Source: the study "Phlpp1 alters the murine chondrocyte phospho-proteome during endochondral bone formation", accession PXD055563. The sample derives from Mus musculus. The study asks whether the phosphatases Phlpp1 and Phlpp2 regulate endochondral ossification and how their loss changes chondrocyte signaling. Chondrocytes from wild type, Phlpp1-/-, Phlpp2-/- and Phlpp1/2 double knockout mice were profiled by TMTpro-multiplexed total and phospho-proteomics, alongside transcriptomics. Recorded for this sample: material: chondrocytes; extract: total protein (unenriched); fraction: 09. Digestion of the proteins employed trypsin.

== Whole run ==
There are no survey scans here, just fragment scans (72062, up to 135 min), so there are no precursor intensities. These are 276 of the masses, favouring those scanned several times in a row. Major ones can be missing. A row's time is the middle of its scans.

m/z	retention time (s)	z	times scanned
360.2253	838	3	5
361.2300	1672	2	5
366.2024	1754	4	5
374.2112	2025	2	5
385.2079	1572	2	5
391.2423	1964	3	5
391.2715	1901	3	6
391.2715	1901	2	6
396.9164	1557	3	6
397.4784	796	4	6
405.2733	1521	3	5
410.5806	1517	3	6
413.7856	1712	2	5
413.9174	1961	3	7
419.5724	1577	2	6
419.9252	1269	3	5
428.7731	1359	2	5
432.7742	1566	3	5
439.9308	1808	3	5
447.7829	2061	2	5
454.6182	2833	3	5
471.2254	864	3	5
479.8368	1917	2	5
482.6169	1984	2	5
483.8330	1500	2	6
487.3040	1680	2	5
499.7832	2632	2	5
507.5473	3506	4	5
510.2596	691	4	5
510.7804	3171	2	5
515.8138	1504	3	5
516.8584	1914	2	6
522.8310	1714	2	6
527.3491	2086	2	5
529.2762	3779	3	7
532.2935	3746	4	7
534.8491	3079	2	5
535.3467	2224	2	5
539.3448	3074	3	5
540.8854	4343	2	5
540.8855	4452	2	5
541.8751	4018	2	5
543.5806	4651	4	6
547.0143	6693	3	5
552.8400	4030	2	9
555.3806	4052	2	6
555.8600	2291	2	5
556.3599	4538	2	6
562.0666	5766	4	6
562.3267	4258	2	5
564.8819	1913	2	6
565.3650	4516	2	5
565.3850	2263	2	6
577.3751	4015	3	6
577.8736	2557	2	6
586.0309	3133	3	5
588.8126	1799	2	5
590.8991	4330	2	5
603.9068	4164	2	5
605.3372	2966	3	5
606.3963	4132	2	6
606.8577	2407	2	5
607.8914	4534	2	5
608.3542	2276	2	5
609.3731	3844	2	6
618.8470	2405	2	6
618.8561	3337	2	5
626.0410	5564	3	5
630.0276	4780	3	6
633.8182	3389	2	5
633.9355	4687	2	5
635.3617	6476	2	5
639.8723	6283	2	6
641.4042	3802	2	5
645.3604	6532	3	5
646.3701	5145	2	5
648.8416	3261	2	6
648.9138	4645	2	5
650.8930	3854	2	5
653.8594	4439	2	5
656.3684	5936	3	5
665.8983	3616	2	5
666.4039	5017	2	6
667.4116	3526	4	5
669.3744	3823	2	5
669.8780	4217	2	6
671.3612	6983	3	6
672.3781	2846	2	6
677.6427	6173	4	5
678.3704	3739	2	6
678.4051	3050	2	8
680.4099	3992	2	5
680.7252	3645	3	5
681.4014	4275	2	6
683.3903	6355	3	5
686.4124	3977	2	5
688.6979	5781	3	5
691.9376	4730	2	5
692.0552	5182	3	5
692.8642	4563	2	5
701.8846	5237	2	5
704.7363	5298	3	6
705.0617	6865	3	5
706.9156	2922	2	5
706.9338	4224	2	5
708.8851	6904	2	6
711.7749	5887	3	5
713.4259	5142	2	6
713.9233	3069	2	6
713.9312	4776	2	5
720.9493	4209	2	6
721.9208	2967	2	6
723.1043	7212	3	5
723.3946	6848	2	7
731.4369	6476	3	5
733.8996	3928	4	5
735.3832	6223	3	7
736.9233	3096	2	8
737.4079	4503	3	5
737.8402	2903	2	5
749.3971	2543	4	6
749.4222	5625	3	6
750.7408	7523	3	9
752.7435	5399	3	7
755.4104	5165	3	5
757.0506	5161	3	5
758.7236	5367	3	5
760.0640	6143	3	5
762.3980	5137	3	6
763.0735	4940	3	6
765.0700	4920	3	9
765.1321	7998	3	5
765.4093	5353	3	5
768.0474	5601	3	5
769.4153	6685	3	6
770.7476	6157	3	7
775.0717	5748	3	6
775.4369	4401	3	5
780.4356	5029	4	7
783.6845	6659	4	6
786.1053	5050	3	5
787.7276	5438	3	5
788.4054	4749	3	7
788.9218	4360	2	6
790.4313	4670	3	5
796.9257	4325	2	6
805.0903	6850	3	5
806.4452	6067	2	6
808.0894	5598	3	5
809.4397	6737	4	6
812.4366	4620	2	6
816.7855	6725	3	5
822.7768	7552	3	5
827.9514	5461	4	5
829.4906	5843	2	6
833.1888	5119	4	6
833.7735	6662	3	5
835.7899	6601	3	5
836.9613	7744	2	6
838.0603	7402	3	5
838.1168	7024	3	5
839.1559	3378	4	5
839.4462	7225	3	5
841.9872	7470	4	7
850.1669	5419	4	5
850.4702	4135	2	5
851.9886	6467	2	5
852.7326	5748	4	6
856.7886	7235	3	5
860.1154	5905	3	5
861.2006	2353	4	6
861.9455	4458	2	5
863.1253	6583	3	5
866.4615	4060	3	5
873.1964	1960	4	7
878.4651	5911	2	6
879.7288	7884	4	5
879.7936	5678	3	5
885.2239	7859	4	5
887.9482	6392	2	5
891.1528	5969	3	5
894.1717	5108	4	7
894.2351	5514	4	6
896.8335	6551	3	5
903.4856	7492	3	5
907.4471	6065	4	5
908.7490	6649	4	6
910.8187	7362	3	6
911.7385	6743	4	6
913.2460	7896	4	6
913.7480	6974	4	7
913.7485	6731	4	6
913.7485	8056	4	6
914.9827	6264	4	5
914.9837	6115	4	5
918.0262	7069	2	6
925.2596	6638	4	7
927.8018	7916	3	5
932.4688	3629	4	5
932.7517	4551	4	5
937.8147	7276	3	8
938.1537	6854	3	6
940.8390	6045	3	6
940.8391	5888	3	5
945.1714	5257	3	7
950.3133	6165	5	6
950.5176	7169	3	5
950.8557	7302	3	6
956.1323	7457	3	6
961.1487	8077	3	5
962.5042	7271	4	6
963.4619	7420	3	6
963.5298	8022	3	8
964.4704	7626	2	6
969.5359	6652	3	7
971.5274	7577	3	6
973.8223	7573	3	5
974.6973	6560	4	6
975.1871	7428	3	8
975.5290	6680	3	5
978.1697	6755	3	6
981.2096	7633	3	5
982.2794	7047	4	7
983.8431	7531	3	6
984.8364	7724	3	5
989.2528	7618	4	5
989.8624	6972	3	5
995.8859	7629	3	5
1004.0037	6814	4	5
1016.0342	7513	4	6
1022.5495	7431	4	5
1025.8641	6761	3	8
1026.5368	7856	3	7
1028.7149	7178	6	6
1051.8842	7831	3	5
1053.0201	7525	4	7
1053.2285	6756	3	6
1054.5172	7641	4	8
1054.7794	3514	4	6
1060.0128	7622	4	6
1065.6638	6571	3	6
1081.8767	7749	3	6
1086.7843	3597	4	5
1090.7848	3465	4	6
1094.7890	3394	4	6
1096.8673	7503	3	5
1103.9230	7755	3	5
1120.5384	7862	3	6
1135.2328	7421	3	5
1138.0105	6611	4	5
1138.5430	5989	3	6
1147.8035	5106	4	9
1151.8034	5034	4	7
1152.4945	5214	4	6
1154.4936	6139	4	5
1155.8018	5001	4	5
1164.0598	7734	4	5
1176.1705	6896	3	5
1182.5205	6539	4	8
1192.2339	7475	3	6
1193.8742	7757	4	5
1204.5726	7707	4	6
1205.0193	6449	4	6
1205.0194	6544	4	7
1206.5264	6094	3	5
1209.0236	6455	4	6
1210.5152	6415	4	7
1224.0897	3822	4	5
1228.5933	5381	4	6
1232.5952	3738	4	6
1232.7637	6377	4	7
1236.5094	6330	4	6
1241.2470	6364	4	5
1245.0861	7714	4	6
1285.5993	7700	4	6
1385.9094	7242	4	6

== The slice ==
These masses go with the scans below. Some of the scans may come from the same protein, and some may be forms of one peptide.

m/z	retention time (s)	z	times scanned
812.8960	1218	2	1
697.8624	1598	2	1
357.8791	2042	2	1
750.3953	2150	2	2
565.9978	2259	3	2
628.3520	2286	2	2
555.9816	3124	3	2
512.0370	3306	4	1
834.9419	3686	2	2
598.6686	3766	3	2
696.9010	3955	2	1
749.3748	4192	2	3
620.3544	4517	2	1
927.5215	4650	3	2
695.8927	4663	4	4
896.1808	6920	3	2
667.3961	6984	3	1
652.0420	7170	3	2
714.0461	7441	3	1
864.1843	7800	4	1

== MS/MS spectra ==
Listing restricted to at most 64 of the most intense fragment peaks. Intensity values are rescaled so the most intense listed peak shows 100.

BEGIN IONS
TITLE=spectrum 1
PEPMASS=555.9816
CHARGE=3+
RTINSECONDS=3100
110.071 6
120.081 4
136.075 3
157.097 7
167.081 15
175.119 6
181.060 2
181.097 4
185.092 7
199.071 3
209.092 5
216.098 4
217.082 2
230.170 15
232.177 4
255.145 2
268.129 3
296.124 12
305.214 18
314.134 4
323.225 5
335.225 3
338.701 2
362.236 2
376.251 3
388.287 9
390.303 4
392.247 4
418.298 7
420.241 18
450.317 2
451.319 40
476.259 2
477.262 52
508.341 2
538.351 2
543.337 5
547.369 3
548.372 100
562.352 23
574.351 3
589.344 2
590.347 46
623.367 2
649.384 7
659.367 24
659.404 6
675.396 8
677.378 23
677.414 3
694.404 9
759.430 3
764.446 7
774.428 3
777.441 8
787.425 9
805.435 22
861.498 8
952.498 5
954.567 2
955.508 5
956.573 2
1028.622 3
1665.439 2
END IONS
Rank 1: [TMTpro]-DGLSQPSEPK[TMTpro] (high, 99%)
Explained peaks: {"157.097": "int(PS-CO)", "167.081": "int(PS-H2O)", "185.092": "int(PS)", "199.071": "int(SE-H2O)", "216.098": "int(SQ)", "217.082": "int(SE)", "296.124": "int(PSE-H2O)", "305.214": "tag ion", "314.134": "int(PSE)", "392.247": "a1", "420.241": "b1", "451.319": "y1", "477.262": "b2", "548.372": "y2", "562.352": "a3", "590.347": "b3", "649.384": "a4", "659.367": "b4-H2O", "659.404": "y3-H2O", "677.378": "b4", "677.414": "y3", "764.446": "y4", "777.441": "a5", "787.425": "b5-H2O", "805.435": "b5", "861.498": "y5"}

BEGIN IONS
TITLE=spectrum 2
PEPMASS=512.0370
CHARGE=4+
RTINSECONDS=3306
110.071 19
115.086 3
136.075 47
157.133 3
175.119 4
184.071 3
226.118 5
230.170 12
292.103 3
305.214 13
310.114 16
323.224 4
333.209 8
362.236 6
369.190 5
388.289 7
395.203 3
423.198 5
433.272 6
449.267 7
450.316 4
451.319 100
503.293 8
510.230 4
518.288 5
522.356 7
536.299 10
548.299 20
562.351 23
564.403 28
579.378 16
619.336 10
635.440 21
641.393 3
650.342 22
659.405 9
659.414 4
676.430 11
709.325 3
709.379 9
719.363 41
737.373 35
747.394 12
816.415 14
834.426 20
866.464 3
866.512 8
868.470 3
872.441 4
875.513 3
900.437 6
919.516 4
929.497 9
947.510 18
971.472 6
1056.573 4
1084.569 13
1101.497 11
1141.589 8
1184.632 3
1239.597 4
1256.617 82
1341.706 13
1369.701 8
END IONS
Rank 1: [TMTpro]-QDAQSLHGDIPQK[TMTpro] (high, 99%)
Explained peaks: {"110.071": "imm H", "226.118": "int(PQ)", "305.214": "tag ion", "310.114": "int(HGD)", "395.203": "int(SLHG)", "423.198": "int(LHGD)", "433.272": "b1", "451.319": "y1", "548.299": "b2", "562.351": "y2-NH3", "579.378": "y2", "619.336": "b3", "659.405": "y3-NH3", "676.430": "y3", "747.394": "b4", "816.415": "b5-H2O", "834.426": "b5", "919.516": "a6", "929.497": "b6-H2O", "947.510": "b6", "1056.573": "a7", "1084.569": "b7", "1141.589": "b8", "1239.597": "b9-NH3", "1256.617": "b9", "1341.706": "a10", "1369.701": "b10"}

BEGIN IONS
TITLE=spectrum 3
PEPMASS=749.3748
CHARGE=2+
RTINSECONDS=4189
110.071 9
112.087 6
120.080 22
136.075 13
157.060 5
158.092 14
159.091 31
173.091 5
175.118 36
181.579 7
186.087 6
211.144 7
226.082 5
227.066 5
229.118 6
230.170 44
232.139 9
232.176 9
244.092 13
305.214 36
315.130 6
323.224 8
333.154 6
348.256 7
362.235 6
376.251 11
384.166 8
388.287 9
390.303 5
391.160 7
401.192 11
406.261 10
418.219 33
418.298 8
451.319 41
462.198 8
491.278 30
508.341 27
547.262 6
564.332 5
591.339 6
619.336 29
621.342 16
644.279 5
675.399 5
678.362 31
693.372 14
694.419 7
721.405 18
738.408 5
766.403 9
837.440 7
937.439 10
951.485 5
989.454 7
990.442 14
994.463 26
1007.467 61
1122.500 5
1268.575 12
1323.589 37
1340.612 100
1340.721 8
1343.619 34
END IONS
Rank 1: [TMTpro]-ADQFANEWGR (high, 99%)
Explained peaks: {"112.087": "imm R-NH3", "120.080": "imm F", "158.092": "y1-NH3", "159.091": "imm W", "175.118": "y1", "232.139": "y2", "305.214": "tag ion", "315.130": "int(ANE)", "333.154": "int(FAN)", "348.256": "a1", "376.251": "b1", "391.160": "int(DQF)", "401.192": "y3-NH3", "418.219": "y3", "462.198": "int(DQFA)", "491.278": "b2", "547.262": "y4", "591.339": "a3", "619.336": "b3", "644.279": "y5-NH3", "738.408": "a4", "766.403": "b4", "837.440": "b5", "951.485": "b6", "989.454": "y8-H2O", "990.442": "y8-NH3", "1007.467": "y8", "1122.500": "y9"}

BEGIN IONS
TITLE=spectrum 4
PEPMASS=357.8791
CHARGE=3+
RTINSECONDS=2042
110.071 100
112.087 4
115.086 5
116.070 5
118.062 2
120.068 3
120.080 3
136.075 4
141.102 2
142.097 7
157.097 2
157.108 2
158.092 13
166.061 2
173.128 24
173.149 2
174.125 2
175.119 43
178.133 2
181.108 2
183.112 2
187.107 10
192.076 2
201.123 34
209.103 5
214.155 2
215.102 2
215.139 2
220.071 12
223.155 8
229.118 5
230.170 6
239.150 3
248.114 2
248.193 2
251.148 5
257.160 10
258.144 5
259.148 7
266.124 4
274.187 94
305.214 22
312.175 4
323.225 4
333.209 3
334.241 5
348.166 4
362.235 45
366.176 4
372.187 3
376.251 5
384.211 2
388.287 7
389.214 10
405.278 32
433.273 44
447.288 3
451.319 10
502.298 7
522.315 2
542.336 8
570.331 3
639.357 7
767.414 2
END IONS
Rank 1: [TMTpro]-GAHIDVR (high, 99%)
Explained peaks: {"110.071": "imm H", "112.087": "imm R-NH3", "157.108": "y1-H2O", "158.092": "y1-NH3", "175.119": "y1", "181.108": "int(AH-CO)", "187.107": "int(DV-CO)", "201.123": "int(ID-CO)", "209.103": "int(AH)", "215.102": "int(DV)", "223.155": "int(HI-CO)", "229.118": "int(ID)", "251.148": "int(HI)", "257.160": "y2-NH3", "274.187": "y2", "305.214": "tag ion", "333.209": "b4-H2O^2+", "334.241": "a1", "362.235": "b1", "366.176": "int(HID)", "372.187": "y3-NH3", "389.214": "y3", "405.278": "a2", "433.273": "b2", "502.298": "y4", "542.336": "a3", "570.331": "b3", "639.357": "y5"}

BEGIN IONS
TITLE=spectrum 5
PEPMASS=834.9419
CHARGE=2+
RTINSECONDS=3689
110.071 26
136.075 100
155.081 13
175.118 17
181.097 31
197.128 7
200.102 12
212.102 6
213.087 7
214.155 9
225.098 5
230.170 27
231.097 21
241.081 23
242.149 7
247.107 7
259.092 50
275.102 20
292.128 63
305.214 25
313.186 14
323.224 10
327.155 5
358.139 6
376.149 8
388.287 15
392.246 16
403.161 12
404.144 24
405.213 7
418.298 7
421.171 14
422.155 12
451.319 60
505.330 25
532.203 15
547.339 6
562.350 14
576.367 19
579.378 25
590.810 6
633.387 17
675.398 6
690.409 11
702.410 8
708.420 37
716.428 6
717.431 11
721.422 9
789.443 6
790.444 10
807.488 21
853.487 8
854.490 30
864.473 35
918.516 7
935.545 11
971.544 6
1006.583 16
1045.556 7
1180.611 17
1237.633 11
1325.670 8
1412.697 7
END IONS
Rank 1: EEYQLAQVEQK[TMTpro] (high, 99%)
Explained peaks: {"136.075": "imm Y", "200.102": "int(AQ)", "214.155": "int(QL-CO)", "231.097": "a2", "241.081": "b2-H2O", "242.149": "int(QL)", "259.092": "b2", "292.128": "int(YQ)", "305.214": "tag ion", "313.186": "int(QLA)", "403.161": "int(EYQ-H2O)", "404.144": "b3-H2O", "405.213": "int(YQL)", "421.171": "int(EYQ)", "422.155": "b3", "451.319": "y1", "532.203": "b4-H2O", "562.350": "y2-NH3", "579.378": "y2", "690.409": "y3-H2O", "708.420": "y3", "807.488": "y4", "918.516": "y5-NH3", "935.545": "y5", "1006.583": "y6"}

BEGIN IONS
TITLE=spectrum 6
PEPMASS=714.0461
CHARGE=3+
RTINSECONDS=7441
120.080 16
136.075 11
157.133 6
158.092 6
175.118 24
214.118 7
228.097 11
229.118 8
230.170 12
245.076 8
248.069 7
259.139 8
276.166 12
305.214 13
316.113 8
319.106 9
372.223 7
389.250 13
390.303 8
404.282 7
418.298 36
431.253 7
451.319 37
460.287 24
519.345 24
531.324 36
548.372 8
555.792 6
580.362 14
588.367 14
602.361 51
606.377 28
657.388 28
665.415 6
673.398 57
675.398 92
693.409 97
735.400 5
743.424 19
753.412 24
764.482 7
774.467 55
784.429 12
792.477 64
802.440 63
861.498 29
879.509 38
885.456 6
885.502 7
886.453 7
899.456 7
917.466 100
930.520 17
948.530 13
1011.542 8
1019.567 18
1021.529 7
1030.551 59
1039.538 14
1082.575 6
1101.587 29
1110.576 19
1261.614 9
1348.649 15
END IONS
Rank 1: [TMTpro]-LTSSVSC[Carbamidomethyl]ALDEAAAALTR (high, 99%)
Explained peaks: {"158.092": "y1-NH3", "175.118": "y1", "214.118": "int(AAA)", "229.118": "int(LD)", "245.076": "int(DE)", "248.069": "int(SC[Carbamidomethyl])", "259.139": "y2-NH3", "276.166": "y2", "305.214": "tag ion", "316.113": "int(DEA)", "319.106": "int(SC[Carbamidomethyl]A)", "372.223": "y3-NH3", "389.250": "y3", "390.303": "a1", "418.298": "b1", "460.287": "y4", "519.345": "b2", "531.324": "y5", "588.367": "b3-H2O", "602.361": "y6", "606.377": "b3", "665.415": "a4", "673.398": "y7", "675.398": "b4-H2O", "693.409": "b4", "764.482": "a5", "774.467": "b5-H2O", "784.429": "y8-H2O", "792.477": "b5", "802.440": "y8", "861.498": "b6-H2O", "879.509": "b6", "899.456": "y9-H2O", "917.466": "y9", "1011.542": "a7", "1021.529": "b7-H2O", "1030.551": "y10", "1039.538": "b7", "1082.575": "a8", "1101.587": "y11", "1110.576": "b8", "1261.614": "y12", "1348.649": "y13"}

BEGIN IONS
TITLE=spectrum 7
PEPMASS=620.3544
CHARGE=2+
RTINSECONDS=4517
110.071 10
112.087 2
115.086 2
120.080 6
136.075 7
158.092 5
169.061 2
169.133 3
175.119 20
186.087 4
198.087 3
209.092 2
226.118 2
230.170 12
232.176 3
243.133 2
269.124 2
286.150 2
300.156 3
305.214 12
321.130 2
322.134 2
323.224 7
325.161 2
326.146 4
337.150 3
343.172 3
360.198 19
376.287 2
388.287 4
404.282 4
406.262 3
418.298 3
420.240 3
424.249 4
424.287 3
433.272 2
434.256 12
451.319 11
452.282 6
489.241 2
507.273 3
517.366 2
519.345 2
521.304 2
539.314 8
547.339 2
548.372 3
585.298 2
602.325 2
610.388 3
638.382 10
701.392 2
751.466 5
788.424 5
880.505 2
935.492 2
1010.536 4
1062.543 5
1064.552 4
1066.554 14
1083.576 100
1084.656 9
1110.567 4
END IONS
Rank 1: [TMTpro]-FSVLEGQR (high, 99%)
Explained peaks: {"112.087": "imm R-NH3", "120.080": "imm F", "158.092": "y1-NH3", "175.119": "y1", "286.150": "y2-NH3", "300.156": "int(LEG)", "305.214": "tag ion", "343.172": "y3-NH3", "360.198": "y3", "424.287": "a1", "452.282": "b1", "489.241": "y4", "521.304": "b2-H2O", "539.314": "b2", "585.298": "y5-NH3", "602.325": "y5", "610.388": "a3", "638.382": "b3", "701.392": "y6", "751.466": "b4", "788.424": "y7", "880.505": "b5"}

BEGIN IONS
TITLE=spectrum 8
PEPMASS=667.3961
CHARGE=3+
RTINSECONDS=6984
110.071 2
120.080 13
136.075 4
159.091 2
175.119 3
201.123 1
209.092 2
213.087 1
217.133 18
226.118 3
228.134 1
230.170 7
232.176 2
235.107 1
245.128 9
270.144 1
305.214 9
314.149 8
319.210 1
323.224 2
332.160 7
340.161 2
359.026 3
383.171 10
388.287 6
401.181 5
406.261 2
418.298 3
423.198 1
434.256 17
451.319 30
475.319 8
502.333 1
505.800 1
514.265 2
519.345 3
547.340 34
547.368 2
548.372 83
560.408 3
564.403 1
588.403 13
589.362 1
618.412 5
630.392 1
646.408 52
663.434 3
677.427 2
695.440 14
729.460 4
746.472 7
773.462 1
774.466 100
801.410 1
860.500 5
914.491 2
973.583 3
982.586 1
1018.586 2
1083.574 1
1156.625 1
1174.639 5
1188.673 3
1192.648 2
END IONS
Rank 1: [TMTpro]-ELVQPFSSLFPK[TMTpro] (high, 99%)
Explained peaks: {"120.080": "imm F", "201.123": "int(SL)", "217.133": "int(PF-CO)", "226.118": "int(QP)", "228.134": "int(VQ)", "235.107": "int(FS)", "245.128": "int(PF)", "305.214": "tag ion", "314.149": "int(PFS-H2O)", "332.160": "int(PFS)", "406.261": "a1", "434.256": "b1", "451.319": "y1", "519.345": "a2", "547.340": "b2", "548.372": "y2", "618.412": "a3", "646.408": "b3", "677.427": "y3-H2O", "695.440": "y3", "746.472": "a4", "774.466": "b4", "982.586": "y6", "1018.586": "b6", "1174.639": "b8-H2O", "1192.648": "b8"}

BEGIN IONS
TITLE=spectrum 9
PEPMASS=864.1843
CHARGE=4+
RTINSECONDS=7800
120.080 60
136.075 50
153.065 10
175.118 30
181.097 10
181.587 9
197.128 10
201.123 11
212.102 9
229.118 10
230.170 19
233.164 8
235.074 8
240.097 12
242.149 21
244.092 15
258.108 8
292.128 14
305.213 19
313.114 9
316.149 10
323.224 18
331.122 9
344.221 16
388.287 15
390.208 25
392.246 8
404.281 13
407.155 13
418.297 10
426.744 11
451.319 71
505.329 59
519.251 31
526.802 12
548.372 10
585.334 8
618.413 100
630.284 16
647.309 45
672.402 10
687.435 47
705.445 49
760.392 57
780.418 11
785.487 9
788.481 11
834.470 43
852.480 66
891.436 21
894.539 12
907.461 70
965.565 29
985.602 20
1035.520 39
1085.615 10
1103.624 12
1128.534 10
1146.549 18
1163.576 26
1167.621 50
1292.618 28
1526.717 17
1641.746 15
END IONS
Rank 1: [TMTpro]-SLLSM[Oxidation]LSDLQIYQDSFEQQFLQETNR (high, 99%)
Explained peaks: {"120.080": "imm F", "136.075": "imm Y", "175.118": "y1", "201.123": "int(LS)", "229.118": "int(DL)", "235.074": "int(SM[Oxidation])", "240.097": "int(EQ-H2O)", "242.149": "int(LQ)", "244.092": "int(QD)", "258.108": "int(EQ)", "292.128": "int(YQ)", "305.213": "tag ion", "313.114": "int(QDS-H2O)", "316.149": "int(LSD)", "331.122": "int(QDS)", "390.208": "y3", "392.246": "b1", "407.155": "int(YQD)", "505.329": "b2", "519.251": "y4", "618.413": "b3", "630.284": "y5-NH3", "647.309": "y5", "687.435": "b4-H2O", "705.445": "b4", "760.392": "y6", "788.481": "b5-CH4SO", "834.470": "b5-H2O", "852.480": "b5", "907.461": "y7", "965.565": "b6", "1035.520": "y8", "1103.624": "b8-CH4SO", "1146.549": "y9-NH3", "1163.576": "y9", "1167.621": "b8", "1292.618": "y10", "1526.717": "y12", "1641.746": "y13"}

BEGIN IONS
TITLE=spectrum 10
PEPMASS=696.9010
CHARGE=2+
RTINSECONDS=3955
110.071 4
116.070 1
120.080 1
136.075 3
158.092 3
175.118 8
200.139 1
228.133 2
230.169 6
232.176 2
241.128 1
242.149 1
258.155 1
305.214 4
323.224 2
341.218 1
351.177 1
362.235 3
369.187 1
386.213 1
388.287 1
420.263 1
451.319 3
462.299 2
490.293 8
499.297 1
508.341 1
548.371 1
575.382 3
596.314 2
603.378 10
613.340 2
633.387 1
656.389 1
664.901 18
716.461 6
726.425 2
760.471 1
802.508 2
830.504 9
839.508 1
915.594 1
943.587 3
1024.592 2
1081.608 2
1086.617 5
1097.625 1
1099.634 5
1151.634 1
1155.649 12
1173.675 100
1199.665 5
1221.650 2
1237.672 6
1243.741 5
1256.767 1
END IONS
Rank 1: [TMTpro]-GQILNIQM[Oxidation]R (high, 99%)
Explained peaks: {"158.092": "y1-NH3", "175.118": "y1", "258.155": "y2-CH4SO", "305.214": "tag ion", "362.235": "b1", "386.213": "y3-CH4SO", "462.299": "a2", "490.293": "b2", "499.297": "y4-CH4SO", "575.382": "a3", "603.378": "b3", "613.340": "y5-CH4SO", "664.901": "p-CH4SO^2+", "716.461": "b4", "726.425": "y6-CH4SO", "802.508": "a5", "830.504": "b5", "839.508": "y7-CH4SO", "915.594": "a6", "943.587": "b6"}

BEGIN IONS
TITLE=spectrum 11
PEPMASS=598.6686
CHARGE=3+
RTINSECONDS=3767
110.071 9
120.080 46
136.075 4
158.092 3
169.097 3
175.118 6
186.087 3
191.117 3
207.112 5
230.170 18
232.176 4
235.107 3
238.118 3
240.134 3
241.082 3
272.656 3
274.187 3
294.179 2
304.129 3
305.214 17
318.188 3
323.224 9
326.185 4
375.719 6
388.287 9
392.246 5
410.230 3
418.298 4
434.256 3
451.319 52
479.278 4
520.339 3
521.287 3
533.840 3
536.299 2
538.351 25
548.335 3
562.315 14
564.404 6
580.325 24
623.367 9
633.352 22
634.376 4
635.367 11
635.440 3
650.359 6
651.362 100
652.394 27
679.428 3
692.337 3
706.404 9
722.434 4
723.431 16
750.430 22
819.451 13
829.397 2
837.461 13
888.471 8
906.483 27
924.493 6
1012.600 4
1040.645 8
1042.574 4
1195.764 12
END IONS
Rank 1: [TMTpro]-SSTAVSSFANSK[TMTpro] (high, 99%)
Explained peaks: {"120.080": "imm F", "158.092": "int(AN-CO)", "186.087": "int(AN)", "207.112": "int(SF-CO)", "235.107": "int(SF)", "305.214": "tag ion", "318.188": "y3-NH3^2+", "392.246": "b1", "451.319": "y1", "479.278": "b2", "520.339": "y2-H2O", "538.351": "y2", "562.315": "b3-H2O", "580.325": "b3", "623.367": "a4", "633.352": "b4-H2O", "635.367": "y3-NH3", "651.362": "b4", "652.394": "y3", "706.404": "y4-NH3", "722.434": "a5", "723.431": "y4", "750.430": "b5", "819.451": "b6-H2O", "837.461": "b6", "906.483": "b7-H2O", "924.493": "b7"}

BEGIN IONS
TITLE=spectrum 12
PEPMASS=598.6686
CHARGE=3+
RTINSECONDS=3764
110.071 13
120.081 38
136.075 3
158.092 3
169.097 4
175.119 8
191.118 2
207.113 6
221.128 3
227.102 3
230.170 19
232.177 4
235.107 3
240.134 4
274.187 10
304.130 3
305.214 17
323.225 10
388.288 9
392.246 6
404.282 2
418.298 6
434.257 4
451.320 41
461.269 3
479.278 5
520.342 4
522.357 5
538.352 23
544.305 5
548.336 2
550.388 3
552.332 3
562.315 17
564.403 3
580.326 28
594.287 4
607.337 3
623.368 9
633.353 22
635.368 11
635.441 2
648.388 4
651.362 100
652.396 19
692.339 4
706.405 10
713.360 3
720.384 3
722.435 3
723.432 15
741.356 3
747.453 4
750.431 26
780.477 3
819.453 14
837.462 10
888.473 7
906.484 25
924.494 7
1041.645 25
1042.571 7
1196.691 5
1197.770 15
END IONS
Same precursor as scan 11 and at about the same time. Shared peaks include that scan's b4, b5, b6, b7, y1, y2, y3 and y4.
Rank 1: [TMTpro]-SSTAVSSFANSK[TMTpro] (high, 99%)
Explained peaks: {"120.081": "imm F", "207.113": "int(SF-CO)", "235.107": "int(SF)", "305.214": "tag ion", "392.246": "b1", "451.320": "y1", "461.269": "b2-H2O", "479.278": "b2", "520.342": "y2-H2O", "538.352": "y2", "552.332": "a3", "562.315": "b3-H2O", "580.326": "b3", "623.368": "a4", "633.353": "b4-H2O", "635.368": "y3-NH3", "651.362": "b4", "652.396": "y3", "706.405": "y4-NH3", "722.435": "a5", "723.432": "y4", "750.431": "b5", "819.453": "b6-H2O", "837.462": "b6", "906.484": "b7-H2O", "924.494": "b7"}

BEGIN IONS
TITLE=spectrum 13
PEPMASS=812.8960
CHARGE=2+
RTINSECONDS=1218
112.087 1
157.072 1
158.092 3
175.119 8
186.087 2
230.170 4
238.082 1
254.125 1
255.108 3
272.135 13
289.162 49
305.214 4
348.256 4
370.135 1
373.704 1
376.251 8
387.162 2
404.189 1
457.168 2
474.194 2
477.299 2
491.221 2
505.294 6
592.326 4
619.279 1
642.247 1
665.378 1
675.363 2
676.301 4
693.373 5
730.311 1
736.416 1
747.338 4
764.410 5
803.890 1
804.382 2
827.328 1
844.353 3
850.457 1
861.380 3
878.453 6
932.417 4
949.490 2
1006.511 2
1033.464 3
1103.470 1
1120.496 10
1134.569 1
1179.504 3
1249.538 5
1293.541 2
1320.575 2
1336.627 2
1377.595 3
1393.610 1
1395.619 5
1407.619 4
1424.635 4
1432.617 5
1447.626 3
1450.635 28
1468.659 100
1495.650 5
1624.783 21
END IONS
Rank 1: [TMTpro]-AESTANAGQSDNR (high, 99%)
Explained peaks: {"112.087": "imm R-NH3", "158.092": "y1-NH3", "175.119": "y1", "186.087": "int(AN)", "272.135": "y2-NH3", "289.162": "y2", "305.214": "tag ion", "348.256": "a1", "376.251": "b1", "387.162": "y3-NH3", "404.189": "y3", "474.194": "y4-NH3", "477.299": "a2", "491.221": "y4", "505.294": "b2", "592.326": "b3", "619.279": "y5", "665.378": "a4", "675.363": "b4-H2O", "676.301": "y6", "693.373": "b4", "730.311": "y7-NH3", "736.416": "a5", "747.338": "y7", "764.410": "b5", "803.890": "p-H2O^2+", "804.382": "p-NH3^2+", "844.353": "y8-NH3", "850.457": "a6", "861.380": "y8", "878.453": "b6", "932.417": "y9", "949.490": "b7", "1006.511": "b8", "1033.464": "y10", "1103.470": "y11-NH3", "1120.496": "y11", "1134.569": "b9", "1249.538": "y12", "1336.627": "b11", "1624.783": "p"}

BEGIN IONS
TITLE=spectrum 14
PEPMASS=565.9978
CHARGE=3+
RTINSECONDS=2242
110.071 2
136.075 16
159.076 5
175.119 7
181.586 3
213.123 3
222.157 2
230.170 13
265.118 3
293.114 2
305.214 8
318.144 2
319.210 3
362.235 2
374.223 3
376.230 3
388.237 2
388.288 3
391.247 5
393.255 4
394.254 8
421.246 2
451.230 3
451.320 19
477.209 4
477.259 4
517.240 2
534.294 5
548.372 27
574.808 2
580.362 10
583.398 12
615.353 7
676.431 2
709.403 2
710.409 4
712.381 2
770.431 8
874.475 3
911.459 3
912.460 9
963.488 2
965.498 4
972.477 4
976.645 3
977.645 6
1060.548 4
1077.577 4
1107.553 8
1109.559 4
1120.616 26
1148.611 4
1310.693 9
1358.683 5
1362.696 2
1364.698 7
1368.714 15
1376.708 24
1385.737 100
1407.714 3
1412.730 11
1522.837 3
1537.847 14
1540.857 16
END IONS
Rank 1: [TMTpro]-GNRPGYAGAPK[TMTpro] (high, 99%)
Explained peaks: {"136.075": "imm Y", "305.214": "tag ion", "362.235": "b1", "451.320": "y1", "548.372": "y2", "574.808": "b9^2+", "615.353": "b3-NH3", "676.431": "y4", "1060.548": "b8-NH3", "1077.577": "b8", "1120.616": "a9", "1148.611": "b9"}

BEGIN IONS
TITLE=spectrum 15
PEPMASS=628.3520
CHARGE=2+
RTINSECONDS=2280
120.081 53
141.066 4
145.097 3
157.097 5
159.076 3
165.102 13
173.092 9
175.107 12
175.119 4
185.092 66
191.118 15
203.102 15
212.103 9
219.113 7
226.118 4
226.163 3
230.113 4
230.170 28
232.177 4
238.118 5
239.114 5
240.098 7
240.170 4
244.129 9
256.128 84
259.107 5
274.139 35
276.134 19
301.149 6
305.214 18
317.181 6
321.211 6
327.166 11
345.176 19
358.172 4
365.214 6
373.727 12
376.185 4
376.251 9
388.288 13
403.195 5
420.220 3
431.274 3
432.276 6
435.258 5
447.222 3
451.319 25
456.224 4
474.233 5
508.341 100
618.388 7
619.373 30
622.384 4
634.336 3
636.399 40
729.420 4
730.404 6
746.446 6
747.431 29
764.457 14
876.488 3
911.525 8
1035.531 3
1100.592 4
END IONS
Rank 1: TTAAFQQGK[TMTpro] (high, 99%)
Explained peaks: {"120.081": "imm F", "145.097": "int(TA-CO)", "173.092": "int(TA)", "175.107": "a2", "185.092": "b2-H2O", "191.118": "int(AF-CO)", "203.102": "b2", "219.113": "int(AF)", "226.118": "int(TAA-H2O)", "244.129": "int(TAA)", "256.128": "b3-H2O", "274.139": "b3", "276.134": "int(FQ)", "305.214": "tag ion", "317.181": "a4", "327.166": "b4-H2O", "345.176": "b4", "451.319": "y1", "474.233": "b5-H2O", "508.341": "y2", "618.388": "y3-H2O", "619.373": "y3-NH3", "636.399": "y3", "746.446": "y4-H2O", "747.431": "y4-NH3", "764.457": "y4", "911.525": "y5"}

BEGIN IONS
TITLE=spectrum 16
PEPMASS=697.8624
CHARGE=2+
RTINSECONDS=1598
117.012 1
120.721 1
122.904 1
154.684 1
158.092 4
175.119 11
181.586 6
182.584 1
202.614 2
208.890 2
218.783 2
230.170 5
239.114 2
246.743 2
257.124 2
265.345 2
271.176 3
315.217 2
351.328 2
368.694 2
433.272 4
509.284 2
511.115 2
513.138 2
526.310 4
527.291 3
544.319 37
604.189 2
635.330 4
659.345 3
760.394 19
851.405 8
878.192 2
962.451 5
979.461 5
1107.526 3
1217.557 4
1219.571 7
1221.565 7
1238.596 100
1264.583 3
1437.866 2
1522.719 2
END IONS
Rank 1: [TMTpro]-QSDTDQQIR (high, 99%)
Explained peaks: {"158.092": "y1-NH3", "175.119": "y1", "271.176": "y2-NH3", "433.272": "b1", "526.310": "y4-H2O", "527.291": "y4-NH3", "544.319": "y4", "635.330": "b3", "659.345": "y5", "760.394": "y6", "851.405": "b5", "962.451": "y8", "979.461": "b6", "1107.526": "b7"}

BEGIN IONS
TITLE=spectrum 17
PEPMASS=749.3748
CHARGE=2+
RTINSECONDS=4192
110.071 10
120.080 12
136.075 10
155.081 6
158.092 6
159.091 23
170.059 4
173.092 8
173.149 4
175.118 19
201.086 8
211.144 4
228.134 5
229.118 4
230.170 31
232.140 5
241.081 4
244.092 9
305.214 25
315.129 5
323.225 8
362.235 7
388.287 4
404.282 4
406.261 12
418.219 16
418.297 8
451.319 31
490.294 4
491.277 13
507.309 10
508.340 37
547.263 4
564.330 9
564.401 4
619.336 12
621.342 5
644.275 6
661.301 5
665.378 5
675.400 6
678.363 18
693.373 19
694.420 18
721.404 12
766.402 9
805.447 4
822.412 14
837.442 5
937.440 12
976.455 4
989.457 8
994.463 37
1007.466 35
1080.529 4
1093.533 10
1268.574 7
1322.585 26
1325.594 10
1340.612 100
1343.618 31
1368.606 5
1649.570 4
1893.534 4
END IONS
The same precursor as scan 3 and at about the same time. Recurring here: that scan's b3, b4, b5, y1, y2, y3, y4 and y8.
Rank 1: [TMTpro]-ADQFANEWGR (high, 99%)
Explained peaks: {"120.080": "imm F", "158.092": "y1-NH3", "159.091": "imm W", "175.118": "y1", "232.140": "y2", "305.214": "tag ion", "315.129": "int(ANE)", "418.219": "y3", "491.277": "b2", "547.263": "y4", "619.336": "b3", "644.275": "y5-NH3", "661.301": "y5", "766.402": "b4", "837.442": "b5", "989.457": "y8-H2O", "1007.466": "y8", "1080.529": "b7"}

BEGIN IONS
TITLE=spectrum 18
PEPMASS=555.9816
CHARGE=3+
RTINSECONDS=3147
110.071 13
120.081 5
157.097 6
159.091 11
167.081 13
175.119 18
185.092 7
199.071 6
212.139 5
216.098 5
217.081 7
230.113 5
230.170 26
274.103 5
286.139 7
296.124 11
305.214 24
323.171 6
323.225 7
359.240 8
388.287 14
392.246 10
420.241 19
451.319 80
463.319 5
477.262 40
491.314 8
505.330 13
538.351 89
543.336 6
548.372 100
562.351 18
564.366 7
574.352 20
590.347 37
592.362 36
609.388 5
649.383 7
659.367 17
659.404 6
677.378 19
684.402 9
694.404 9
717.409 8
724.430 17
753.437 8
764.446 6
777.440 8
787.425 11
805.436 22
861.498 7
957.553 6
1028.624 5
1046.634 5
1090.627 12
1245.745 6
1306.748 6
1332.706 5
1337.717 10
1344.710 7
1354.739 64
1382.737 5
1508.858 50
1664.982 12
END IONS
Same precursor as scan 1. Recurring here: scan 1's b2, b3, b4, b5, y1, y2, y4 and y5.
Rank 1: [TMTpro]-DGLSQPSEPK[TMTpro] (high, 99%)
Explained peaks: {"305.214": "tag ion", "392.246": "a1", "420.241": "b1", "451.319": "y1", "477.262": "b2", "548.372": "y2", "562.351": "a3", "590.347": "b3", "649.383": "a4", "659.367": "b4-H2O", "659.404": "y3-H2O", "677.378": "b4", "764.446": "y4", "777.440": "a5", "787.425": "b5-H2O", "805.436": "b5", "861.498": "y5"}

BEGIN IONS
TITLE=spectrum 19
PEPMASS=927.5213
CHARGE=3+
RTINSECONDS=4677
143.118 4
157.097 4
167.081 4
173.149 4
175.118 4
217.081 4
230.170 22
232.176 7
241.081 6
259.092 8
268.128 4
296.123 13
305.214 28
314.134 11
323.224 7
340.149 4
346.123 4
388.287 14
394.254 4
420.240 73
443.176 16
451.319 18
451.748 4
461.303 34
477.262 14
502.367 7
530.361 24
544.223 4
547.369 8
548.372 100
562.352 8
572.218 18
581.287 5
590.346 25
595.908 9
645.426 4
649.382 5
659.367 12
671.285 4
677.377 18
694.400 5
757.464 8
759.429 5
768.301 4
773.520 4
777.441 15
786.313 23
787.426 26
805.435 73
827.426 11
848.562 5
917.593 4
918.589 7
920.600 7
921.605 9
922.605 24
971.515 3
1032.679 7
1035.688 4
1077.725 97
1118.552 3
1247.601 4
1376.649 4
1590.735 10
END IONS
Rank 1: [TMTpro]-N[Deamidated]GLSQPSEEEVDIPK[TMTpro]PK[TMTpro] (high, 99%)
Explained peaks: {"217.081": "int(SE)", "241.081": "int(EE-H2O)", "259.092": "int(EE)", "296.123": "int(PSE-H2O)", "305.214": "tag ion", "314.134": "int(PSE)", "346.123": "int(SEE)", "420.240": "b1", "443.176": "int(PSEE)", "451.319": "y1", "477.262": "b2", "530.361": "y2-H2O", "548.372": "y2", "562.352": "a3", "572.218": "int(PSEEE)", "590.346": "b3", "595.908": "y5^2+", "649.382": "a4", "659.367": "b4-H2O", "671.285": "int(PSEEEV)", "677.377": "b4", "777.441": "a5", "787.426": "b5-H2O", "805.435": "b5", "971.515": "b7-H2O", "1077.725": "y4", "1118.552": "b8", "1247.601": "b9", "1376.649": "b10", "1590.735": "b12"}

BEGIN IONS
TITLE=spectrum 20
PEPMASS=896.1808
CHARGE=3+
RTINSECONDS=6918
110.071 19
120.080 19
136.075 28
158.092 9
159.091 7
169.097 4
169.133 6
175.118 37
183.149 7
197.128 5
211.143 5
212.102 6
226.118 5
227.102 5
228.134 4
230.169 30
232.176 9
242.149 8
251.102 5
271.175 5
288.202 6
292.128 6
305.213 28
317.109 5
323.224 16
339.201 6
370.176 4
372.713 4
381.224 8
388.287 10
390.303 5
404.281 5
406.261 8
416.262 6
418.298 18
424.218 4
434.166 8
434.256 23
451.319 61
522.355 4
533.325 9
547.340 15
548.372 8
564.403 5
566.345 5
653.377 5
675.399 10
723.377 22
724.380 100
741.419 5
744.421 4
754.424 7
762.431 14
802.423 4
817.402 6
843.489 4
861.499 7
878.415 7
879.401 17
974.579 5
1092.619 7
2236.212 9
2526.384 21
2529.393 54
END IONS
Rank 1: [TMTpro]-ELQSVLSTYLRPLQTSDK[TMTpro] (high, 99%)
Explained peaks: {"136.075": "imm Y", "305.213": "tag ion", "339.201": "int(PLQ)", "406.261": "a1", "434.256": "b1", "451.319": "y1", "547.340": "b2", "566.345": "y2", "653.377": "y3", "675.399": "b3", "744.421": "b4-H2O", "754.424": "y4", "762.431": "b4", "843.489": "b5-H2O", "861.499": "b5", "974.579": "b6", "1092.619": "y7", "2236.212": "b17"}

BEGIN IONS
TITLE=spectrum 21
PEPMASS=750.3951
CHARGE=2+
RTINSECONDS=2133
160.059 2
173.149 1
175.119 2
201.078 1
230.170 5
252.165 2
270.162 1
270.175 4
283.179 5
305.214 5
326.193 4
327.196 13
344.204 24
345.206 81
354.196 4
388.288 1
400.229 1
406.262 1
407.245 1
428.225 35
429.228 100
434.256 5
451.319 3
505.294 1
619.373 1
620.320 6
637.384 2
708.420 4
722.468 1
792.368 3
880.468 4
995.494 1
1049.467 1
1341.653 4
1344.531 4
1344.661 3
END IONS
Rank 1: [TMTpro]-EAN[Deamidated]GDAGEK[TMTpro] (fairly high, 90%)
Explained peaks: {"305.214": "tag ion", "406.262": "a1", "434.256": "b1", "451.319": "y1", "505.294": "b2", "619.373": "y3-H2O", "620.320": "b3", "637.384": "y3", "708.420": "y4", "792.368": "b5", "880.468": "y6", "995.494": "y7", "1049.467": "b8"}

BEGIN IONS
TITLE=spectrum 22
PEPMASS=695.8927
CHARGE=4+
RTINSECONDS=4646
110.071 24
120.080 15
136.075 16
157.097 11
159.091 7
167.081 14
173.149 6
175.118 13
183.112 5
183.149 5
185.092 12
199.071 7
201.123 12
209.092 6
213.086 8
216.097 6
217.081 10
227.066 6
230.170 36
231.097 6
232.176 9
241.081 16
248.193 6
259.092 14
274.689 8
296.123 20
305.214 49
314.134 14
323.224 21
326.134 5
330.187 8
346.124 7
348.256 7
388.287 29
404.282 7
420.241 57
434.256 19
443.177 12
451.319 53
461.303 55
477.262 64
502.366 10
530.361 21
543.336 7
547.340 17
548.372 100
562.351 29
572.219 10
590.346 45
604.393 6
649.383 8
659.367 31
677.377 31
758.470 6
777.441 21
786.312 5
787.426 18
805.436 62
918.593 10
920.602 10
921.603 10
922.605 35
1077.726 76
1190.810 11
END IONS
Same neutral mass as scan 19, in a different charge state. Recurring here: scan 19's b1, b2, b3, b4, b5, y1, y2 and y4.
Rank 1: [TMTpro]-N[Deamidated]GLSQPSEEEVDIPK[TMTpro]PK[TMTpro] (high, 99%)
Explained peaks: {"157.097": "int(PS-CO)", "167.081": "int(PS-H2O)", "183.112": "int(LS-H2O)", "185.092": "int(PS)", "199.071": "int(SE-H2O)", "201.123": "int(LS)", "216.097": "int(SQ)", "217.081": "int(SE)", "231.097": "int(EE-CO)", "241.081": "int(EE-H2O)", "259.092": "int(EE)", "274.689": "y2^2+", "296.123": "int(PSE-H2O)", "305.214": "tag ion", "314.134": "int(PSE)", "346.124": "int(SEE)", "420.241": "b1", "443.177": "int(PSEE)", "451.319": "y1", "477.262": "b2", "530.361": "y2-H2O", "548.372": "y2", "562.351": "a3", "572.219": "int(PSEEE)", "590.346": "b3", "649.383": "a4", "677.377": "b4", "758.470": "y8-H2O^2+", "777.441": "a5", "787.426": "b5-H2O", "805.436": "b5", "1077.726": "y4", "1190.810": "y5"}

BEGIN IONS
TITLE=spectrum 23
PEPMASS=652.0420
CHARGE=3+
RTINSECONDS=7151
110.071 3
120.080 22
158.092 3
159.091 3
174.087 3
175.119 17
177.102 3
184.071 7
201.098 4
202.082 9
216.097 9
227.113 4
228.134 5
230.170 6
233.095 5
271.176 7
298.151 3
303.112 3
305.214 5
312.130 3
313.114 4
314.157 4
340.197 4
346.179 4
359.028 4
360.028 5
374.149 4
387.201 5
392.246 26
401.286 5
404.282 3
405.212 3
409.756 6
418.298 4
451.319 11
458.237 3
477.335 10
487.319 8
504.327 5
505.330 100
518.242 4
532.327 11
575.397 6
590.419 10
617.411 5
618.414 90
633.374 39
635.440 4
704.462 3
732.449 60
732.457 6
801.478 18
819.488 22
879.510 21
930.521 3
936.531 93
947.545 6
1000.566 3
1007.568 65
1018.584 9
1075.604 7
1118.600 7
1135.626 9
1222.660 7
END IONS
Rank 1: [TMTpro]-SLINSQAGFVTMILR (high, 99%)
Explained peaks: {"120.080": "imm F", "158.092": "y1-NH3", "174.087": "int(NS-CO)", "175.119": "y1", "184.071": "int(NS-H2O)", "202.082": "int(NS)", "216.097": "int(SQ)", "228.134": "int(IN)", "233.095": "int(TM)", "271.176": "y2-NH3", "305.214": "tag ion", "346.179": "int(TMI)", "392.246": "b1", "401.286": "y3", "405.212": "int(GFVT)", "477.335": "a2", "487.319": "b2-H2O", "505.330": "b2", "532.327": "y4", "590.419": "a3", "618.414": "b3", "633.374": "y5", "704.462": "a4", "732.449": "y6", "732.457": "b4", "801.478": "b5-H2O", "819.488": "b5", "879.510": "y7", "930.521": "b6-NH3", "936.531": "y8", "947.545": "b6", "1000.566": "b7-H2O", "1007.568": "y9", "1018.584": "b7", "1075.604": "b8", "1118.600": "y10-NH3", "1135.626": "y10"}

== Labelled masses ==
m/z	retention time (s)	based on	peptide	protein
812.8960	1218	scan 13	[TMTpro]-AESTANAGQSDNR	Ankrd17
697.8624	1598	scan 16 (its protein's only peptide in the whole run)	[TMTpro]-QSDTDQQIR	Ap1ar (rests on one peptide)
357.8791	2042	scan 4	[TMTpro]-GAHIDVR	Ankrd17
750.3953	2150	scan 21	[TMTpro]-EAN[Deamidated]GDAGEK[TMTpro]	Ddx21
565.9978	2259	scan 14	[TMTpro]-GNRPGYAGAPK[TMTpro]	Ssb
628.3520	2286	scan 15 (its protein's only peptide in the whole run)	TTAAFQQGK[TMTpro]	Snrpc (rests on one peptide)
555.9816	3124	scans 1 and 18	[TMTpro]-DGLSQPSEPK[TMTpro]	Ddx21
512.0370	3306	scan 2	[TMTpro]-QDAQSLHGDIPQK[TMTpro]	Ddx21
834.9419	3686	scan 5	EEYQLAQVEQK[TMTpro]	Ddx21
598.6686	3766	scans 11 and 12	[TMTpro]-SSTAVSSFANSK[TMTpro]	Cul4b
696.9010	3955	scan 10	[TMTpro]-GQILNIQM[Oxidation]R	Ssb
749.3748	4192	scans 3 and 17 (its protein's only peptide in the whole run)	[TMTpro]-ADQFANEWGR	Saa3 (rests on one peptide)
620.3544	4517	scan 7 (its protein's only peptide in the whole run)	[TMTpro]-FSVLEGQR	Qsox1 (rests on one peptide)
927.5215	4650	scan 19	[TMTpro]-N[Deamidated]GLSQPSEEEVDIPK[TMTpro]PK[TMTpro]	Ddx21
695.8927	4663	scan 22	[TMTpro]-N[Deamidated]GLSQPSEEEVDIPK[TMTpro]PK[TMTpro]	Ddx21
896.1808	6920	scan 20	[TMTpro]-ELQSVLSTYLRPLQTSDK[TMTpro]	Arhgef7
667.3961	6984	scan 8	[TMTpro]-ELVQPFSSLFPK[TMTpro]	Dpp9
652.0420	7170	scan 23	[TMTpro]-SLINSQAGFVTMILR	Ddx21
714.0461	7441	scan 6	[TMTpro]-LTSSVSC[Carbamidomethyl]ALDEAAAALTR	Ankrd17
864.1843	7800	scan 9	[TMTpro]-SLLSM[Oxidation]LSDLQIYQDSFEQQFLQETNR	Cul4b

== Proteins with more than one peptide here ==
- Scans 1, 2, 5, 18, 19, 21, 22 and 23: 6 peptides of Nucleolar RNA helicase 2 (Ddx21, Q9JIK5). These scans cover residues 135-143, 186-202, 223-232, 534-546, 617-627 and 700-714 of its 851 residues.
- Scans 4, 6 and 13: 3 peptides of Ankyrin repeat domain-containing protein 17 (Ankrd17, Q99NH0). These scans cover residues 200-217, 220-232 and 1339-1345 of its 2603 residues.
- Scans 9, 11 and 12: 2 peptides of Cullin-4B (Cul4b, A2A432). These scans cover residues 236-247 and 427-452 of its 970 residues.
- Scans 10 and 14: 2 peptides of Lupus La protein homolog (Ssb, P32067). These scans cover residues 135-143 and 357-367 of its 415 residues.